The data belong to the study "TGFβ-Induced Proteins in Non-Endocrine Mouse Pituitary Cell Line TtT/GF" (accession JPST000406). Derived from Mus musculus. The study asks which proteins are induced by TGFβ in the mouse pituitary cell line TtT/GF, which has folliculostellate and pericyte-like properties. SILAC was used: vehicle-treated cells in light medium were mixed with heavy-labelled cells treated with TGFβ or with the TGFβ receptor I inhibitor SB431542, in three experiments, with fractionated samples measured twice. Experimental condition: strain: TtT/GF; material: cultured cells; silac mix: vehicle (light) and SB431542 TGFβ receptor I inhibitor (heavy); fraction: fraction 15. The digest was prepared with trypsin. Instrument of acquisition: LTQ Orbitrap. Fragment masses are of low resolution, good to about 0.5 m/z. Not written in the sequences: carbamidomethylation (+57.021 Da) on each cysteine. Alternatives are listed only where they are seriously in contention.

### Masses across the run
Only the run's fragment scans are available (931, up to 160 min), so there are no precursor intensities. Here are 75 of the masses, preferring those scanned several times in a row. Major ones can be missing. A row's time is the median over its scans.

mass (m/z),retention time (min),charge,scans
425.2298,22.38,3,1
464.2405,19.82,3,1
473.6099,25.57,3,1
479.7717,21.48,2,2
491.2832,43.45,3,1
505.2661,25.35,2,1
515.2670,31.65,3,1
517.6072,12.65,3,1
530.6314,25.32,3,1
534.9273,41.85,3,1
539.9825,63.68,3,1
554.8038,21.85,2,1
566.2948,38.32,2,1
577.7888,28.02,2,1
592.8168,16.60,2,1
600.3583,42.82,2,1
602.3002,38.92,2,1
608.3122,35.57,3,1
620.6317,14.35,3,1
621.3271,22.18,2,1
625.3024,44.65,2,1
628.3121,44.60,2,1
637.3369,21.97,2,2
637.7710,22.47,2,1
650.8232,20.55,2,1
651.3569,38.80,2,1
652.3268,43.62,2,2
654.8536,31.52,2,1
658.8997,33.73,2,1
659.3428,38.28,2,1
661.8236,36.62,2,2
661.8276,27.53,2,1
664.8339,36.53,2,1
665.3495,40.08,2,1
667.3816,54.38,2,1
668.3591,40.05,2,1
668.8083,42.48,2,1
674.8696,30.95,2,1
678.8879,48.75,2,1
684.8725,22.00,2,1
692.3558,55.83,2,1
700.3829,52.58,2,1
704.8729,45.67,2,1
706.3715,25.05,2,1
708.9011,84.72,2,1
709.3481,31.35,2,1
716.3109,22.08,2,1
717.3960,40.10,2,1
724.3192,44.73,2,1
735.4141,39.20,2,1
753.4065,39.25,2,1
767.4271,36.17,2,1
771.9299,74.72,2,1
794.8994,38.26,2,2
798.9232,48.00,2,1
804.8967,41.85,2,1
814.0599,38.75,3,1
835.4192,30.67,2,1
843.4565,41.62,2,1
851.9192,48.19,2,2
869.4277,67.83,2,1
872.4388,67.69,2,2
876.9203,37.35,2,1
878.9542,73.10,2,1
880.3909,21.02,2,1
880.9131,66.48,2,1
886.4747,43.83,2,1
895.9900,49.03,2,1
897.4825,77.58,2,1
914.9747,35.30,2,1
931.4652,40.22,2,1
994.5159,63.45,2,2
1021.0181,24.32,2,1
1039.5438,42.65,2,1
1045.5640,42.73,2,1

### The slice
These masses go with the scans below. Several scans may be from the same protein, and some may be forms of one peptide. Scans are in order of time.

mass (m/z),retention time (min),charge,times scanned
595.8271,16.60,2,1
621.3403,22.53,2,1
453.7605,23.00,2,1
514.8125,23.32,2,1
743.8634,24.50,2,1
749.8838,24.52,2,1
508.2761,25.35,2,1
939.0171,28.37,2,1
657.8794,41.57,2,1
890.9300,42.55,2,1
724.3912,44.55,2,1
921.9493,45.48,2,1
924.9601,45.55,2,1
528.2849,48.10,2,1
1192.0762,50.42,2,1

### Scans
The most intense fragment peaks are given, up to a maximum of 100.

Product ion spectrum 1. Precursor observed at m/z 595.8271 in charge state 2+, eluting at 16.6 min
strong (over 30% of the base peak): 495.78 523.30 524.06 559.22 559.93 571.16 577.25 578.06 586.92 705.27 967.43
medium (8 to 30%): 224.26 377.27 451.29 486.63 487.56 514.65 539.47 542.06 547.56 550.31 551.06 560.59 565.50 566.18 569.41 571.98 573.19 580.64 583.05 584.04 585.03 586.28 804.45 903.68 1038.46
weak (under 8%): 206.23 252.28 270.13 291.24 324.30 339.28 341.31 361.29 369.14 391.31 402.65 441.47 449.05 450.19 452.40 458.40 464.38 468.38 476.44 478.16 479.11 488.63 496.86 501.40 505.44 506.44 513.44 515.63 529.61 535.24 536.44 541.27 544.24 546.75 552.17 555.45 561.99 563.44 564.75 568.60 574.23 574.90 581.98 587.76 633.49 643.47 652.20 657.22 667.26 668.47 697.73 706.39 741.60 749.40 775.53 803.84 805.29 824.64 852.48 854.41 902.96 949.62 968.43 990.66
Assignments: [(224.26, "y2+"), (270.13, "b3-H2O+"), (339.28, "y3+"), (369.14, "b4-H2O+"), (495.78, "y9++"), (539.47, "y10++"), (569.41, "b6-H2O+"), (586.28, "y5-H2O+"), (586.92, "parent-H2O++"), (705.27, "y6+"), (706.39, "y6+ 13C"), (804.45, "y7+"), (805.29, "y7+ 13C"), (852.48, "b8+"), (903.68, "y8+"), (967.43, "b9+"), (968.43, "b9+ 13C"), (990.66, "y9+"), (1038.46, "b10+")]
Best candidate: LSSVVTQHDAK[Label:13C(6)]
Confidence in the match: secure, 99%

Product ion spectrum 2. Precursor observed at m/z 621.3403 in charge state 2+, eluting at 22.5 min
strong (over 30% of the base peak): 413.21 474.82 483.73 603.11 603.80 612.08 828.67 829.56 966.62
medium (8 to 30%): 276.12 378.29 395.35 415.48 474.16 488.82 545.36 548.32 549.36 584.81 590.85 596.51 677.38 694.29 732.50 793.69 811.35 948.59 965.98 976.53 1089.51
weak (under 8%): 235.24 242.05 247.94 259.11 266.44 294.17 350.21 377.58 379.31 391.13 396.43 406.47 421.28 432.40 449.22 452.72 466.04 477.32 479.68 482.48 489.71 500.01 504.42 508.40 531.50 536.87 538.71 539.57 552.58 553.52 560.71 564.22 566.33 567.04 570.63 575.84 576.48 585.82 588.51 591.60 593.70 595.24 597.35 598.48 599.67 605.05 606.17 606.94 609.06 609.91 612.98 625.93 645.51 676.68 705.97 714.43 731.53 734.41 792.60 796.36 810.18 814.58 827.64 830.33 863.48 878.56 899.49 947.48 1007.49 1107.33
Assignments: [(259.11, "b2-NH3+"), (276.12, "b2+"), (379.31, "y3+"), (395.35, "b3-H2O+"), (396.43, "b3-H2O+ 13C"), (413.21, "b3+"), (415.48, "y7++"), (474.82, "y8-H2O++"), (483.73, "y8++"), (488.82, "b8++"), (508.40, "y4+"), (545.36, "b9++"), (597.35, "b5+"), (598.48, "b5+ 13C"), (612.08, "parent-H2O++"), (645.51, "y5+"), (714.43, "y6-H2O+"), (732.50, "y6+"), (734.41, "b6+"), (829.56, "y7+"), (863.48, "b7+"), (948.59, "y8-H2O+"), (966.62, "y8+"), (976.53, "b8+"), (1089.51, "b9+")]
Best candidate: FQHPSHELLK[Label:13C(6)]
Confidence in the match: secure, 99%

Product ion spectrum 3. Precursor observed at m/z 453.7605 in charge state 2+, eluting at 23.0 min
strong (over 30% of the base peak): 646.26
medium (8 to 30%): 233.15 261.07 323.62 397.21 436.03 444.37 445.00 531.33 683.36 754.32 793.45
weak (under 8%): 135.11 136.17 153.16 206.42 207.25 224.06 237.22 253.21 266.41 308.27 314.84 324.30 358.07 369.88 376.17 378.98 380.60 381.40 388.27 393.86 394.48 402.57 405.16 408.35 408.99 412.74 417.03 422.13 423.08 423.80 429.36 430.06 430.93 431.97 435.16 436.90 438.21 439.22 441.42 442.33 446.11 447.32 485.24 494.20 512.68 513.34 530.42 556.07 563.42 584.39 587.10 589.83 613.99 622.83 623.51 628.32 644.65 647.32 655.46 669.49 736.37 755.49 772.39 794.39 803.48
Assignments: [(135.11, "y1-H2O+"), (153.16, "y1+"), (224.06, "y2+"), (233.15, "a2+"), (261.07, "b2+"), (323.62, "y6++"), (376.17, "b3+"), (394.48, "y4+"), (397.21, "y7++"), (445.00, "parent-H2O++"), (531.33, "y5+"), (584.39, "b5+"), (628.32, "y6-H2O+"), (646.26, "y6+"), (647.32, "y6+ 13C"), (683.36, "b6+"), (736.37, "b7-H2O+"), (754.32, "b7+"), (755.49, "b7+ 13C"), (793.45, "y7+"), (794.39, "y7+ 13C")]
Best candidate: LFDHAVAK[Label:13C(6)]
Confidence in the match: secure, 99%

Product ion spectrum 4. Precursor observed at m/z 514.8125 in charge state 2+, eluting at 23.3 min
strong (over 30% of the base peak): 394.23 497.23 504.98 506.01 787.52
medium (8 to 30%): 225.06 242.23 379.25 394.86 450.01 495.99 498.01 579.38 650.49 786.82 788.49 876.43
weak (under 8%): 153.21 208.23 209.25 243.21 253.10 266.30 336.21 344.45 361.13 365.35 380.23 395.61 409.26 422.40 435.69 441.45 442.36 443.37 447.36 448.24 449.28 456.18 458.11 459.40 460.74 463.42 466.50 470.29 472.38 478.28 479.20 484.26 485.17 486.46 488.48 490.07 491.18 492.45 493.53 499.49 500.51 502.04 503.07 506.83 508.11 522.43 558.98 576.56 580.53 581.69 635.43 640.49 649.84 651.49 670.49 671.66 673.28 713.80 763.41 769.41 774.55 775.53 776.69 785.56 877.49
Assignments: [(225.06, "b2-NH3+"), (242.23, "b2+"), (361.13, "b3-H2O+"), (379.25, "b3+ or y3+"), (394.23, "y7++"), (579.38, "y5+"), (580.53, "y5+ 13C"), (650.49, "y6+"), (651.49, "y6+ 13C"), (763.41, "b7+"), (787.52, "y7+"), (788.49, "y7+ 13C"), (876.43, "b8+"), (877.49, "b8+ 13C")]
Best candidate: LQHAAELIK[Label:13C(6)]
Confidence in the match: secure, 99%

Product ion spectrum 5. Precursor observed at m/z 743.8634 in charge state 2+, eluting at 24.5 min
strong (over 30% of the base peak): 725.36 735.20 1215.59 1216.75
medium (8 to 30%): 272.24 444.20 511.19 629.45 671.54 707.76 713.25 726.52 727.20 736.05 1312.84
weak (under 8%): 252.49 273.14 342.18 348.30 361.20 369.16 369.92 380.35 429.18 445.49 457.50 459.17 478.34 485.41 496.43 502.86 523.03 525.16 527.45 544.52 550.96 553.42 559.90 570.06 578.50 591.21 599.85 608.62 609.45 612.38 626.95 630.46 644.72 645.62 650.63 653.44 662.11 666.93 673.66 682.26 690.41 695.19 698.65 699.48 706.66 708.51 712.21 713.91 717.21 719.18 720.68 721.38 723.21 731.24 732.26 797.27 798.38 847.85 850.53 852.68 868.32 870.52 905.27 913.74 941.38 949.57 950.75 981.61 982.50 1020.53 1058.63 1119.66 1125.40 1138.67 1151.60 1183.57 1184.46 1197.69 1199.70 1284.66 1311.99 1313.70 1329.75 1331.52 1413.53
Assignments: [(272.24, "b2+"), (369.16, "b3+"), (478.34, "a4+"), (511.19, "b9++"), (690.41, "b6+"), (735.20, "parent-H2O++"), (797.27, "y6+"), (868.32, "y7+"), (949.57, "b8+"), (981.61, "y8+"), (982.50, "y8+ 13C"), (1020.53, "b9+"), (1183.57, "b10+"), (1197.69, "y10-H2O+"), (1215.59, "y10+"), (1216.75, "y10+ 13C"), (1312.84, "b11+")]
Best candidate: RDPHLACVAYER
Confidence in the match: secure, 99%

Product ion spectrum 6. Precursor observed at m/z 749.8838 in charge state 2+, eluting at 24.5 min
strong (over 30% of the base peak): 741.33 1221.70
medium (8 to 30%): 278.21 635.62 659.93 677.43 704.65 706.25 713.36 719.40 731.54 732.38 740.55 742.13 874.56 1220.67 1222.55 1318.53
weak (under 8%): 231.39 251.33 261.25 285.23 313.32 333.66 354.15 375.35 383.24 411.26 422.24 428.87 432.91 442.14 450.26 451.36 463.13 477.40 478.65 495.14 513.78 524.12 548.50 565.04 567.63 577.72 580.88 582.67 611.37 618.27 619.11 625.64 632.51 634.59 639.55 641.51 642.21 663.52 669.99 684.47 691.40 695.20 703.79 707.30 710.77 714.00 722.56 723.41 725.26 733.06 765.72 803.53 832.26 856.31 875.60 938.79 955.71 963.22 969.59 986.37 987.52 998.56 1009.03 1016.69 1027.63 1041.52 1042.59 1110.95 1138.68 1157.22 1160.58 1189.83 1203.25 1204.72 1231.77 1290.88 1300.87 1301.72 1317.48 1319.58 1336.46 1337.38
Assignments: [(261.25, "b2-NH3+"), (278.21, "b2+"), (659.93, "b11++ or y11-H2O++"), (741.33, "parent-H2O++"), (803.53, "y6+"), (874.56, "y7+"), (875.60, "y7+ 13C"), (955.71, "b8+"), (987.52, "y8+"), (1189.83, "b10+"), (1204.72, "y10-NH3+"), (1221.70, "y10+"), (1222.55, "y10+ 13C"), (1301.72, "b11-NH3+"), (1318.53, "b11+")]
Best candidate: R[Label:13C(6)]DPHLACVAYER[Label:13C(6)]
Confidence in the match: secure, 99%

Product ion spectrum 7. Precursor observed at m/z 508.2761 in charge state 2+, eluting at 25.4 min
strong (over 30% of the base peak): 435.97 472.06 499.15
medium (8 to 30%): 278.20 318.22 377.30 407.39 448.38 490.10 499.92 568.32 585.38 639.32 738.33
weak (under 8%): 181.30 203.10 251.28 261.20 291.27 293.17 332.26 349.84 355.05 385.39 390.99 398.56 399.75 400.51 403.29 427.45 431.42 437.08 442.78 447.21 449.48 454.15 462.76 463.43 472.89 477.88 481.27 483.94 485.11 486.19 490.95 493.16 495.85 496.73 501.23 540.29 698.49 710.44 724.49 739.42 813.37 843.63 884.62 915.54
Assignments: [(278.20, "y2+"), (293.17, "y5++"), (318.22, "b3+"), (349.84, "y6++"), (377.30, "y3+"), (403.29, "a4+"), (407.39, "y7++"), (442.78, "y8++"), (448.38, "y4+"), (449.48, "y4+ 13C"), (499.15, "parent-H2O++"), (540.29, "a5+"), (568.32, "b5+"), (585.38, "y5+"), (639.32, "b6+"), (698.49, "y6+"), (738.33, "b7+"), (739.42, "b7+ 13C"), (813.37, "y7+"), (884.62, "y8+")]
Best candidate: MADLHAVPR[Label:13C(6)]
Confidence in the match: secure, 99%

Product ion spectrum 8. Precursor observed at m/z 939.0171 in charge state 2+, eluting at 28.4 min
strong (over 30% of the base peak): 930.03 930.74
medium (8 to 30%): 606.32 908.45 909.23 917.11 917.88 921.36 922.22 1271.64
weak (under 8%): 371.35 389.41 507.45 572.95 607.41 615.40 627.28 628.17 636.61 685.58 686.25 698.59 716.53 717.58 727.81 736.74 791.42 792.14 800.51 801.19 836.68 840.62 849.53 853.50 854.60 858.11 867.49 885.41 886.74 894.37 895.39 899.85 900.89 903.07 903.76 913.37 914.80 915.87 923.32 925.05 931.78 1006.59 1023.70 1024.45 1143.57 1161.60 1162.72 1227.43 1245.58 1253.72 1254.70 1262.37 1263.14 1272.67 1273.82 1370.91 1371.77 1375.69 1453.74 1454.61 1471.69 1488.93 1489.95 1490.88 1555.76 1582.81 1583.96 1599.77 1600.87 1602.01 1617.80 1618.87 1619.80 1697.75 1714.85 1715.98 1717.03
Assignments: [(606.32, "y5+"), (607.41, "y5+ 13C"), (853.50, "b7+"), (854.60, "b7+ 13C"), (858.11, "y15++"), (930.03, "parent-H2O++"), (1161.60, "y10+"), (1162.72, "y10+ 13C"), (1253.72, "b11-H2O+"), (1254.70, "b11-H2O+ 13C"), (1271.64, "b11+"), (1272.67, "b11+ 13C"), (1375.69, "y12+"), (1582.81, "b14-NH3+"), (1583.96, "b14-NH3+ 13C"), (1600.87, "y14-NH3+"), (1602.01, "y14-NH3+ 13C"), (1617.80, "y14+"), (1618.87, "y14+ 13C"), (1697.75, "y15-NH3+"), (1714.85, "y15+"), (1715.98, "y15+ 13C")]
Best candidate: R[Label:13C(6)]PELLTHSTTEVTQPR[Label:13C(6)]
Confidence in the match: secure, 99%

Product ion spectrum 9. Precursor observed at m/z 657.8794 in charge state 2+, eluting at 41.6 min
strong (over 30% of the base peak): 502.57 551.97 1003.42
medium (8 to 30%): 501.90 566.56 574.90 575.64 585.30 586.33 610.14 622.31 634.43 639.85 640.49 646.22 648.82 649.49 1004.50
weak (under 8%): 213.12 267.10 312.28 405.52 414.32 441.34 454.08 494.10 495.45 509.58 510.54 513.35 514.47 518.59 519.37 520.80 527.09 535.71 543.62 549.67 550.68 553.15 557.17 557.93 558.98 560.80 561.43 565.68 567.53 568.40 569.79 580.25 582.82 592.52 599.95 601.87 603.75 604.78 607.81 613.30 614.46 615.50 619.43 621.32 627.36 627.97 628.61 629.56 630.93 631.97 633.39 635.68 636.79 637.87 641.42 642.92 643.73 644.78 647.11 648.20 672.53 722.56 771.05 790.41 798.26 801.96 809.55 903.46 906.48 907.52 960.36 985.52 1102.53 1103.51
Assignments: [(213.12, "b2+"), (312.28, "b3+"), (502.57, "y9++"), (551.97, "y10++"), (648.82, "parent-H2O++"), (906.48, "y8+"), (907.52, "y8+ 13C"), (1003.42, "y9+"), (1004.50, "y9+ 13C"), (1102.53, "y10+"), (1103.51, "y10+ 13C")]
Best candidate: IVVPPHLGYGEK[Label:13C(6)]
Confidence in the match: secure, 98%

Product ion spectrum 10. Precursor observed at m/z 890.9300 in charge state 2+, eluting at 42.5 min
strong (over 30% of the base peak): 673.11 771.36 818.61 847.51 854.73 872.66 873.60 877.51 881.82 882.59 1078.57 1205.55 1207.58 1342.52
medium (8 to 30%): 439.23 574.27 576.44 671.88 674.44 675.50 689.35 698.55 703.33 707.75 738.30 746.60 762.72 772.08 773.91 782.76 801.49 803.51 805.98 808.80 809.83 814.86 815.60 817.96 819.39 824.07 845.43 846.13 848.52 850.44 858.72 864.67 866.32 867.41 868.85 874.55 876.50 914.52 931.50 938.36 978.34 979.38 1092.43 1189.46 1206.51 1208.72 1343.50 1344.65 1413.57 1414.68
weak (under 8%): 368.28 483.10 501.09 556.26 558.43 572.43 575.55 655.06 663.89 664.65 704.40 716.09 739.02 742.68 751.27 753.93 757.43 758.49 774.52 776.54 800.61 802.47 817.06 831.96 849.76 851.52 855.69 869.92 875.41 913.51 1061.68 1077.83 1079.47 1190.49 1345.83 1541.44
Assignments: [(368.28, "y3+"), (439.23, "y4+"), (556.26, "b5-H2O+"), (574.27, "b5+"), (576.44, "y5+"), (671.88, "b11++"), (673.11, "y11++"), (689.35, "y6+"), (703.33, "b6+"), (704.40, "b6+ 13C"), (738.30, "y12++"), (771.36, "b13++"), (773.91, "y13++"), (803.51, "y7+"), (814.86, "b14++"), (850.44, "b7+"), (851.52, "b7+ 13C"), (881.82, "parent-H2O++"), (913.51, "y8-H2O+"), (914.52, "y8-NH3+"), (931.50, "y8+"), (978.34, "b8+"), (979.38, "b8+ 13C"), (1078.57, "y9+"), (1079.47, "y9+ 13C"), (1092.43, "b9+"), (1205.55, "b10+"), (1206.51, "b10+ 13C"), (1207.58, "y10+"), (1208.72, "y10+ 13C"), (1342.52, "b11+"), (1343.50, "b11+ 13C"), (1344.65, "y11+"), (1345.83, "y11+ 13C"), (1413.57, "b12+"), (1414.68, "b12+ 13C")]
Best candidate: FSAMHEFQNLHAQSK[Label:13C(6)]
Confidence in the match: secure, 99%

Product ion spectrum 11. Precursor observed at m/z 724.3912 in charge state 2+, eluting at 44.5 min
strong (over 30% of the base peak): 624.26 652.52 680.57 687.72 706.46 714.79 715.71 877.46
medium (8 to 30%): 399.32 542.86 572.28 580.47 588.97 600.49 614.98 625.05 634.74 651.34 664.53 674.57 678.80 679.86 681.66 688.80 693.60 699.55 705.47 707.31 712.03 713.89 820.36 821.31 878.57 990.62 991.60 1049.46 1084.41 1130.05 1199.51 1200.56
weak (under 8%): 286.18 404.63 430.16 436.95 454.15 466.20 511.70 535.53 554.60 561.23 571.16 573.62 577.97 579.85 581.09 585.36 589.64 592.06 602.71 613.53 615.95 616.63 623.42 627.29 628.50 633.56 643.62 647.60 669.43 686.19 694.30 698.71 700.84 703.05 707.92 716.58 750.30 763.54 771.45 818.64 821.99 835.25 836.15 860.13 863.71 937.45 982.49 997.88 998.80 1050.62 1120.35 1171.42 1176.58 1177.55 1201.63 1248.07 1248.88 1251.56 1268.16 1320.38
Assignments: [(399.32, "y3+"), (588.97, "y11++"), (624.26, "y12++"), (715.71, "parent-H2O++"), (763.54, "y6+"), (820.36, "y7+"), (877.46, "y8+"), (878.57, "y8+ 13C"), (990.62, "y9+"), (991.60, "y9+ 13C"), (1049.46, "b11+"), (1050.62, "b11+ 13C"), (1176.58, "y11+"), (1177.55, "y11+ 13C")]
Best candidate: VTAGELGGNHLAFR[Label:13C(6)]
Confidence in the match: secure, 99%

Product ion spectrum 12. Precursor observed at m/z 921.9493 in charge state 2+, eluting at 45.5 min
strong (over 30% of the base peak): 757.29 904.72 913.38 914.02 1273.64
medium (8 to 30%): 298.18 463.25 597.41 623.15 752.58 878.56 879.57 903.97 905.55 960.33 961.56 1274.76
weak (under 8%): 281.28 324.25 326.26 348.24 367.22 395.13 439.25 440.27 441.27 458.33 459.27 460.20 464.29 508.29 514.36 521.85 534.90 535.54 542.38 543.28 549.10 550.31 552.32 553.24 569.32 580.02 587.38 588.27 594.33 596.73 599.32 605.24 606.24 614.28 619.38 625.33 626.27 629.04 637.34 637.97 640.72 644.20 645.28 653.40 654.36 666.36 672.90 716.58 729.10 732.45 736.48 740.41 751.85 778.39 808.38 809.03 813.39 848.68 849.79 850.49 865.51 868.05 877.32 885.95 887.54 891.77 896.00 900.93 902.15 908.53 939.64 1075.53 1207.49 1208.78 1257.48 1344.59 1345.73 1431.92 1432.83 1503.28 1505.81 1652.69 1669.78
Assignments: [(395.13, "b4-NH3+"), (459.27, "y3+"), (542.38, "a6+"), (552.32, "b6-H2O+"), (619.38, "y4+"), (637.34, "y10++"), (672.90, "y11++"), (716.58, "y12++"), (740.41, "a8+"), (751.85, "y13++"), (808.38, "y14++"), (865.51, "b9-H2O+"), (913.38, "parent-H2O++"), (960.33, "y7+"), (1075.53, "y8+"), (1273.64, "y10+"), (1274.76, "y10+ 13C"), (1344.59, "y11+"), (1345.73, "y11+ 13C")]
Best candidate: QVLASAPTDNNLCHFR
Confidence in the match: secure, 99%

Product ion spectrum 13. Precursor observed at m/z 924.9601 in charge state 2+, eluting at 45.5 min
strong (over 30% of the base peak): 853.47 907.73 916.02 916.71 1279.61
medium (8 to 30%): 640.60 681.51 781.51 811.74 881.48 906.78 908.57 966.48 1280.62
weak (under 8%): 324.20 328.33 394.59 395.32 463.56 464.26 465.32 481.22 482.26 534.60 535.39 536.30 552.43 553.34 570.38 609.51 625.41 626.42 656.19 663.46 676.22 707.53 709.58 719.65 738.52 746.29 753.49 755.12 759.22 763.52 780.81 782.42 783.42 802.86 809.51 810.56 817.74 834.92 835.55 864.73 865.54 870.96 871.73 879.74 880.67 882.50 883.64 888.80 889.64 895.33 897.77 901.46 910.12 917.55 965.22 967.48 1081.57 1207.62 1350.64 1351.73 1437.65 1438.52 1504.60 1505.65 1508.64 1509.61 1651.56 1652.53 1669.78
Relative to scan 12, the neutral mass is about 6.02 Da heavier. Shifted by that mass, divided by the ion's charge: that scan's y3+ to 465.32, y4+ to 625.41, y7+ to 966.48, y10+ to 1279.61, y10++ to 640.60.
Assignments: [(328.33, "y2+"), (395.32, "b4-NH3+"), (465.32, "y3+"), (552.43, "b6-H2O+"), (570.38, "b6+"), (625.41, "y4+"), (626.42, "y4+ 13C"), (640.60, "y10++"), (755.12, "y13++"), (811.74, "y14++"), (865.54, "b9-H2O+"), (916.02, "parent-H2O++"), (966.48, "y7+"), (967.48, "y7+ 13C"), (1207.62, "b12-NH3+"), (1279.61, "y10+"), (1280.62, "y10+ 13C"), (1350.64, "y11+"), (1351.73, "y11+ 13C"), (1437.65, "y12+"), (1438.52, "y12+ 13C"), (1504.60, "b14-NH3+"), (1505.65, "b14-NH3+ 13C"), (1508.64, "y13+"), (1509.61, "y13+ 13C")]
Best candidate: QVLASAPTDNNLCHFR[Label:13C(6)]
Confidence in the match: secure, 99%

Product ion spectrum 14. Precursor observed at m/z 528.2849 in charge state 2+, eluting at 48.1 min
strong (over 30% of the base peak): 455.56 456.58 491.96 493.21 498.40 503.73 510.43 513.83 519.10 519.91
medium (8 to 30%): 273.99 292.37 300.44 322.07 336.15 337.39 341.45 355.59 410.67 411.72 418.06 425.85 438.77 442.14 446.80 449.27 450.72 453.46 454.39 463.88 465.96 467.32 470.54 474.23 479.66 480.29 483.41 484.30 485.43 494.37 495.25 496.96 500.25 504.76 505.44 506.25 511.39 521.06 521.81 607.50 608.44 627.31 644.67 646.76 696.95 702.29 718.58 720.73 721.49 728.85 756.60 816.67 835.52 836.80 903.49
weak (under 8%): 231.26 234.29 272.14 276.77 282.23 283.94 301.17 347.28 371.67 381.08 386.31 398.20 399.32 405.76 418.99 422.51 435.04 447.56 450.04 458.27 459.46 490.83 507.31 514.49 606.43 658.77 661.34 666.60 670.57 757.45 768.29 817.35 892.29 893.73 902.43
Assignments: [(282.23, "y2-H2O+"), (300.44, "y2+"), (336.15, "b3+"), (449.27, "b4+"), (519.10, "parent-H2O++"), (607.50, "y5+"), (835.52, "y7+"), (903.49, "b8+")]
Best candidate: YGDLLGHFK[Label:13C(6)]
Confidence in the match: favoured, 80%

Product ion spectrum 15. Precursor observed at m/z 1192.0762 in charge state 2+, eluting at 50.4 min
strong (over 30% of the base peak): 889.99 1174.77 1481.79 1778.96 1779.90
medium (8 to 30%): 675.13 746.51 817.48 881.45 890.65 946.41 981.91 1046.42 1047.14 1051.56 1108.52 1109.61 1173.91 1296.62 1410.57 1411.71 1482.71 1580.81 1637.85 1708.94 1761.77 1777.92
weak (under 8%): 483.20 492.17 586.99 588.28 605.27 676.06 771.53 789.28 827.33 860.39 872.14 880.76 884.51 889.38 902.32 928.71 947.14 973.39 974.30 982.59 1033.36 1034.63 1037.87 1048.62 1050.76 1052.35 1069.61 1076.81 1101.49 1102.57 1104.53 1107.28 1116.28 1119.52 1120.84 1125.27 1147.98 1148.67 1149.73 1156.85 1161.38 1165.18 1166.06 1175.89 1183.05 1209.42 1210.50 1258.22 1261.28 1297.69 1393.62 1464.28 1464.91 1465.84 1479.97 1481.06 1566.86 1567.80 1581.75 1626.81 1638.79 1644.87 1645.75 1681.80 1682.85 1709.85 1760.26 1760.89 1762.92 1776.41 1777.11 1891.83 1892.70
Assignments: [(746.51, "y7+"), (817.48, "y8+"), (884.51, "b8-H2O+"), (889.99, "y18++"), (946.41, "y19++"), (981.91, "y20++"), (1034.63, "y10-NH3+"), (1046.42, "y21++"), (1051.56, "y10+"), (1069.61, "b10-H2O+"), (1108.52, "y11+"), (1109.61, "y11+ 13C"), (1174.77, "b11+"), (1175.89, "b11+ 13C"), (1296.62, "y13+"), (1297.69, "y13+ 13C"), (1393.62, "y14-NH3+"), (1410.57, "y14+"), (1481.79, "y15+"), (1482.71, "y15+ 13C"), (1566.86, "b15+"), (1567.80, "b15+ 13C"), (1580.81, "y16+"), (1581.75, "y16+ 13C"), (1637.85, "b16+"), (1638.79, "b16+ 13C"), (1681.80, "y17+"), (1682.85, "y17+ 13C"), (1708.94, "b17+"), (1709.85, "b17+ 13C"), (1760.89, "y18-H2O+"), (1777.92, "b18-H2O+"), (1778.96, "y18+"), (1779.90, "y18+ 13C")]
Best candidate: YQEALPTVANSTGPHAASCFGAK[Label:13C(6)]
Confidence in the match: secure, 99%

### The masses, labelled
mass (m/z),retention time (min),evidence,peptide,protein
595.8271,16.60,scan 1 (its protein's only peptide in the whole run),LSSVVTQHDAK[Label:13C(6)],Yars1 (rests on one peptide)
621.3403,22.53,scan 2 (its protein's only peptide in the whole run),FQHPSHELLK[Label:13C(6)],Larp1 (rests on one peptide)
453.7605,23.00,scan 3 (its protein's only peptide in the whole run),LFDHAVAK[Label:13C(6)],Acsl4 (rests on one peptide)
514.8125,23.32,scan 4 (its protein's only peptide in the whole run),LQHAAELIK[Label:13C(6)],Pdcd6ip (rests on one peptide)
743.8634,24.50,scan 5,RDPHLACVAYER,Cltc
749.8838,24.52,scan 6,R[Label:13C(6)]DPHLACVAYER[Label:13C(6)],Cltc
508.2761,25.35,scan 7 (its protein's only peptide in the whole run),MADLHAVPR[Label:13C(6)],Dpysl3 (rests on one peptide)
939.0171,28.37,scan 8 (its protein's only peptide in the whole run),R[Label:13C(6)]PELLTHSTTEVTQPR[Label:13C(6)],Gtf2i (rests on one peptide)
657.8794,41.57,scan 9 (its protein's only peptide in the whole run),IVVPPHLGYGEK[Label:13C(6)],Fkbp9 (rests on one peptide)
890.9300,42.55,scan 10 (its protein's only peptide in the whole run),FSAMHEFQNLHAQSK[Label:13C(6)],Gys1 (rests on one peptide)
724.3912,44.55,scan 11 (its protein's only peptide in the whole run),VTAGELGGNHLAFR[Label:13C(6)],Cbr4 (rests on one peptide)
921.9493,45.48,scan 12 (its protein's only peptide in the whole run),QVLASAPTDNNLCHFR,Pycr3 (rests on one peptide)
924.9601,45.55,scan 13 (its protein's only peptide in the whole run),QVLASAPTDNNLCHFR[Label:13C(6)],Pycr3 (rests on one peptide)
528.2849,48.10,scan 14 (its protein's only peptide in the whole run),YGDLLGHFK[Label:13C(6)] (uncertain),"Cln5, if the peptide is right (rests on one peptide)"
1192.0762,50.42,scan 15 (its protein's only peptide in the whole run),YQEALPTVANSTGPHAASCFGAK[Label:13C(6)],Ctnnd1 (rests on one peptide)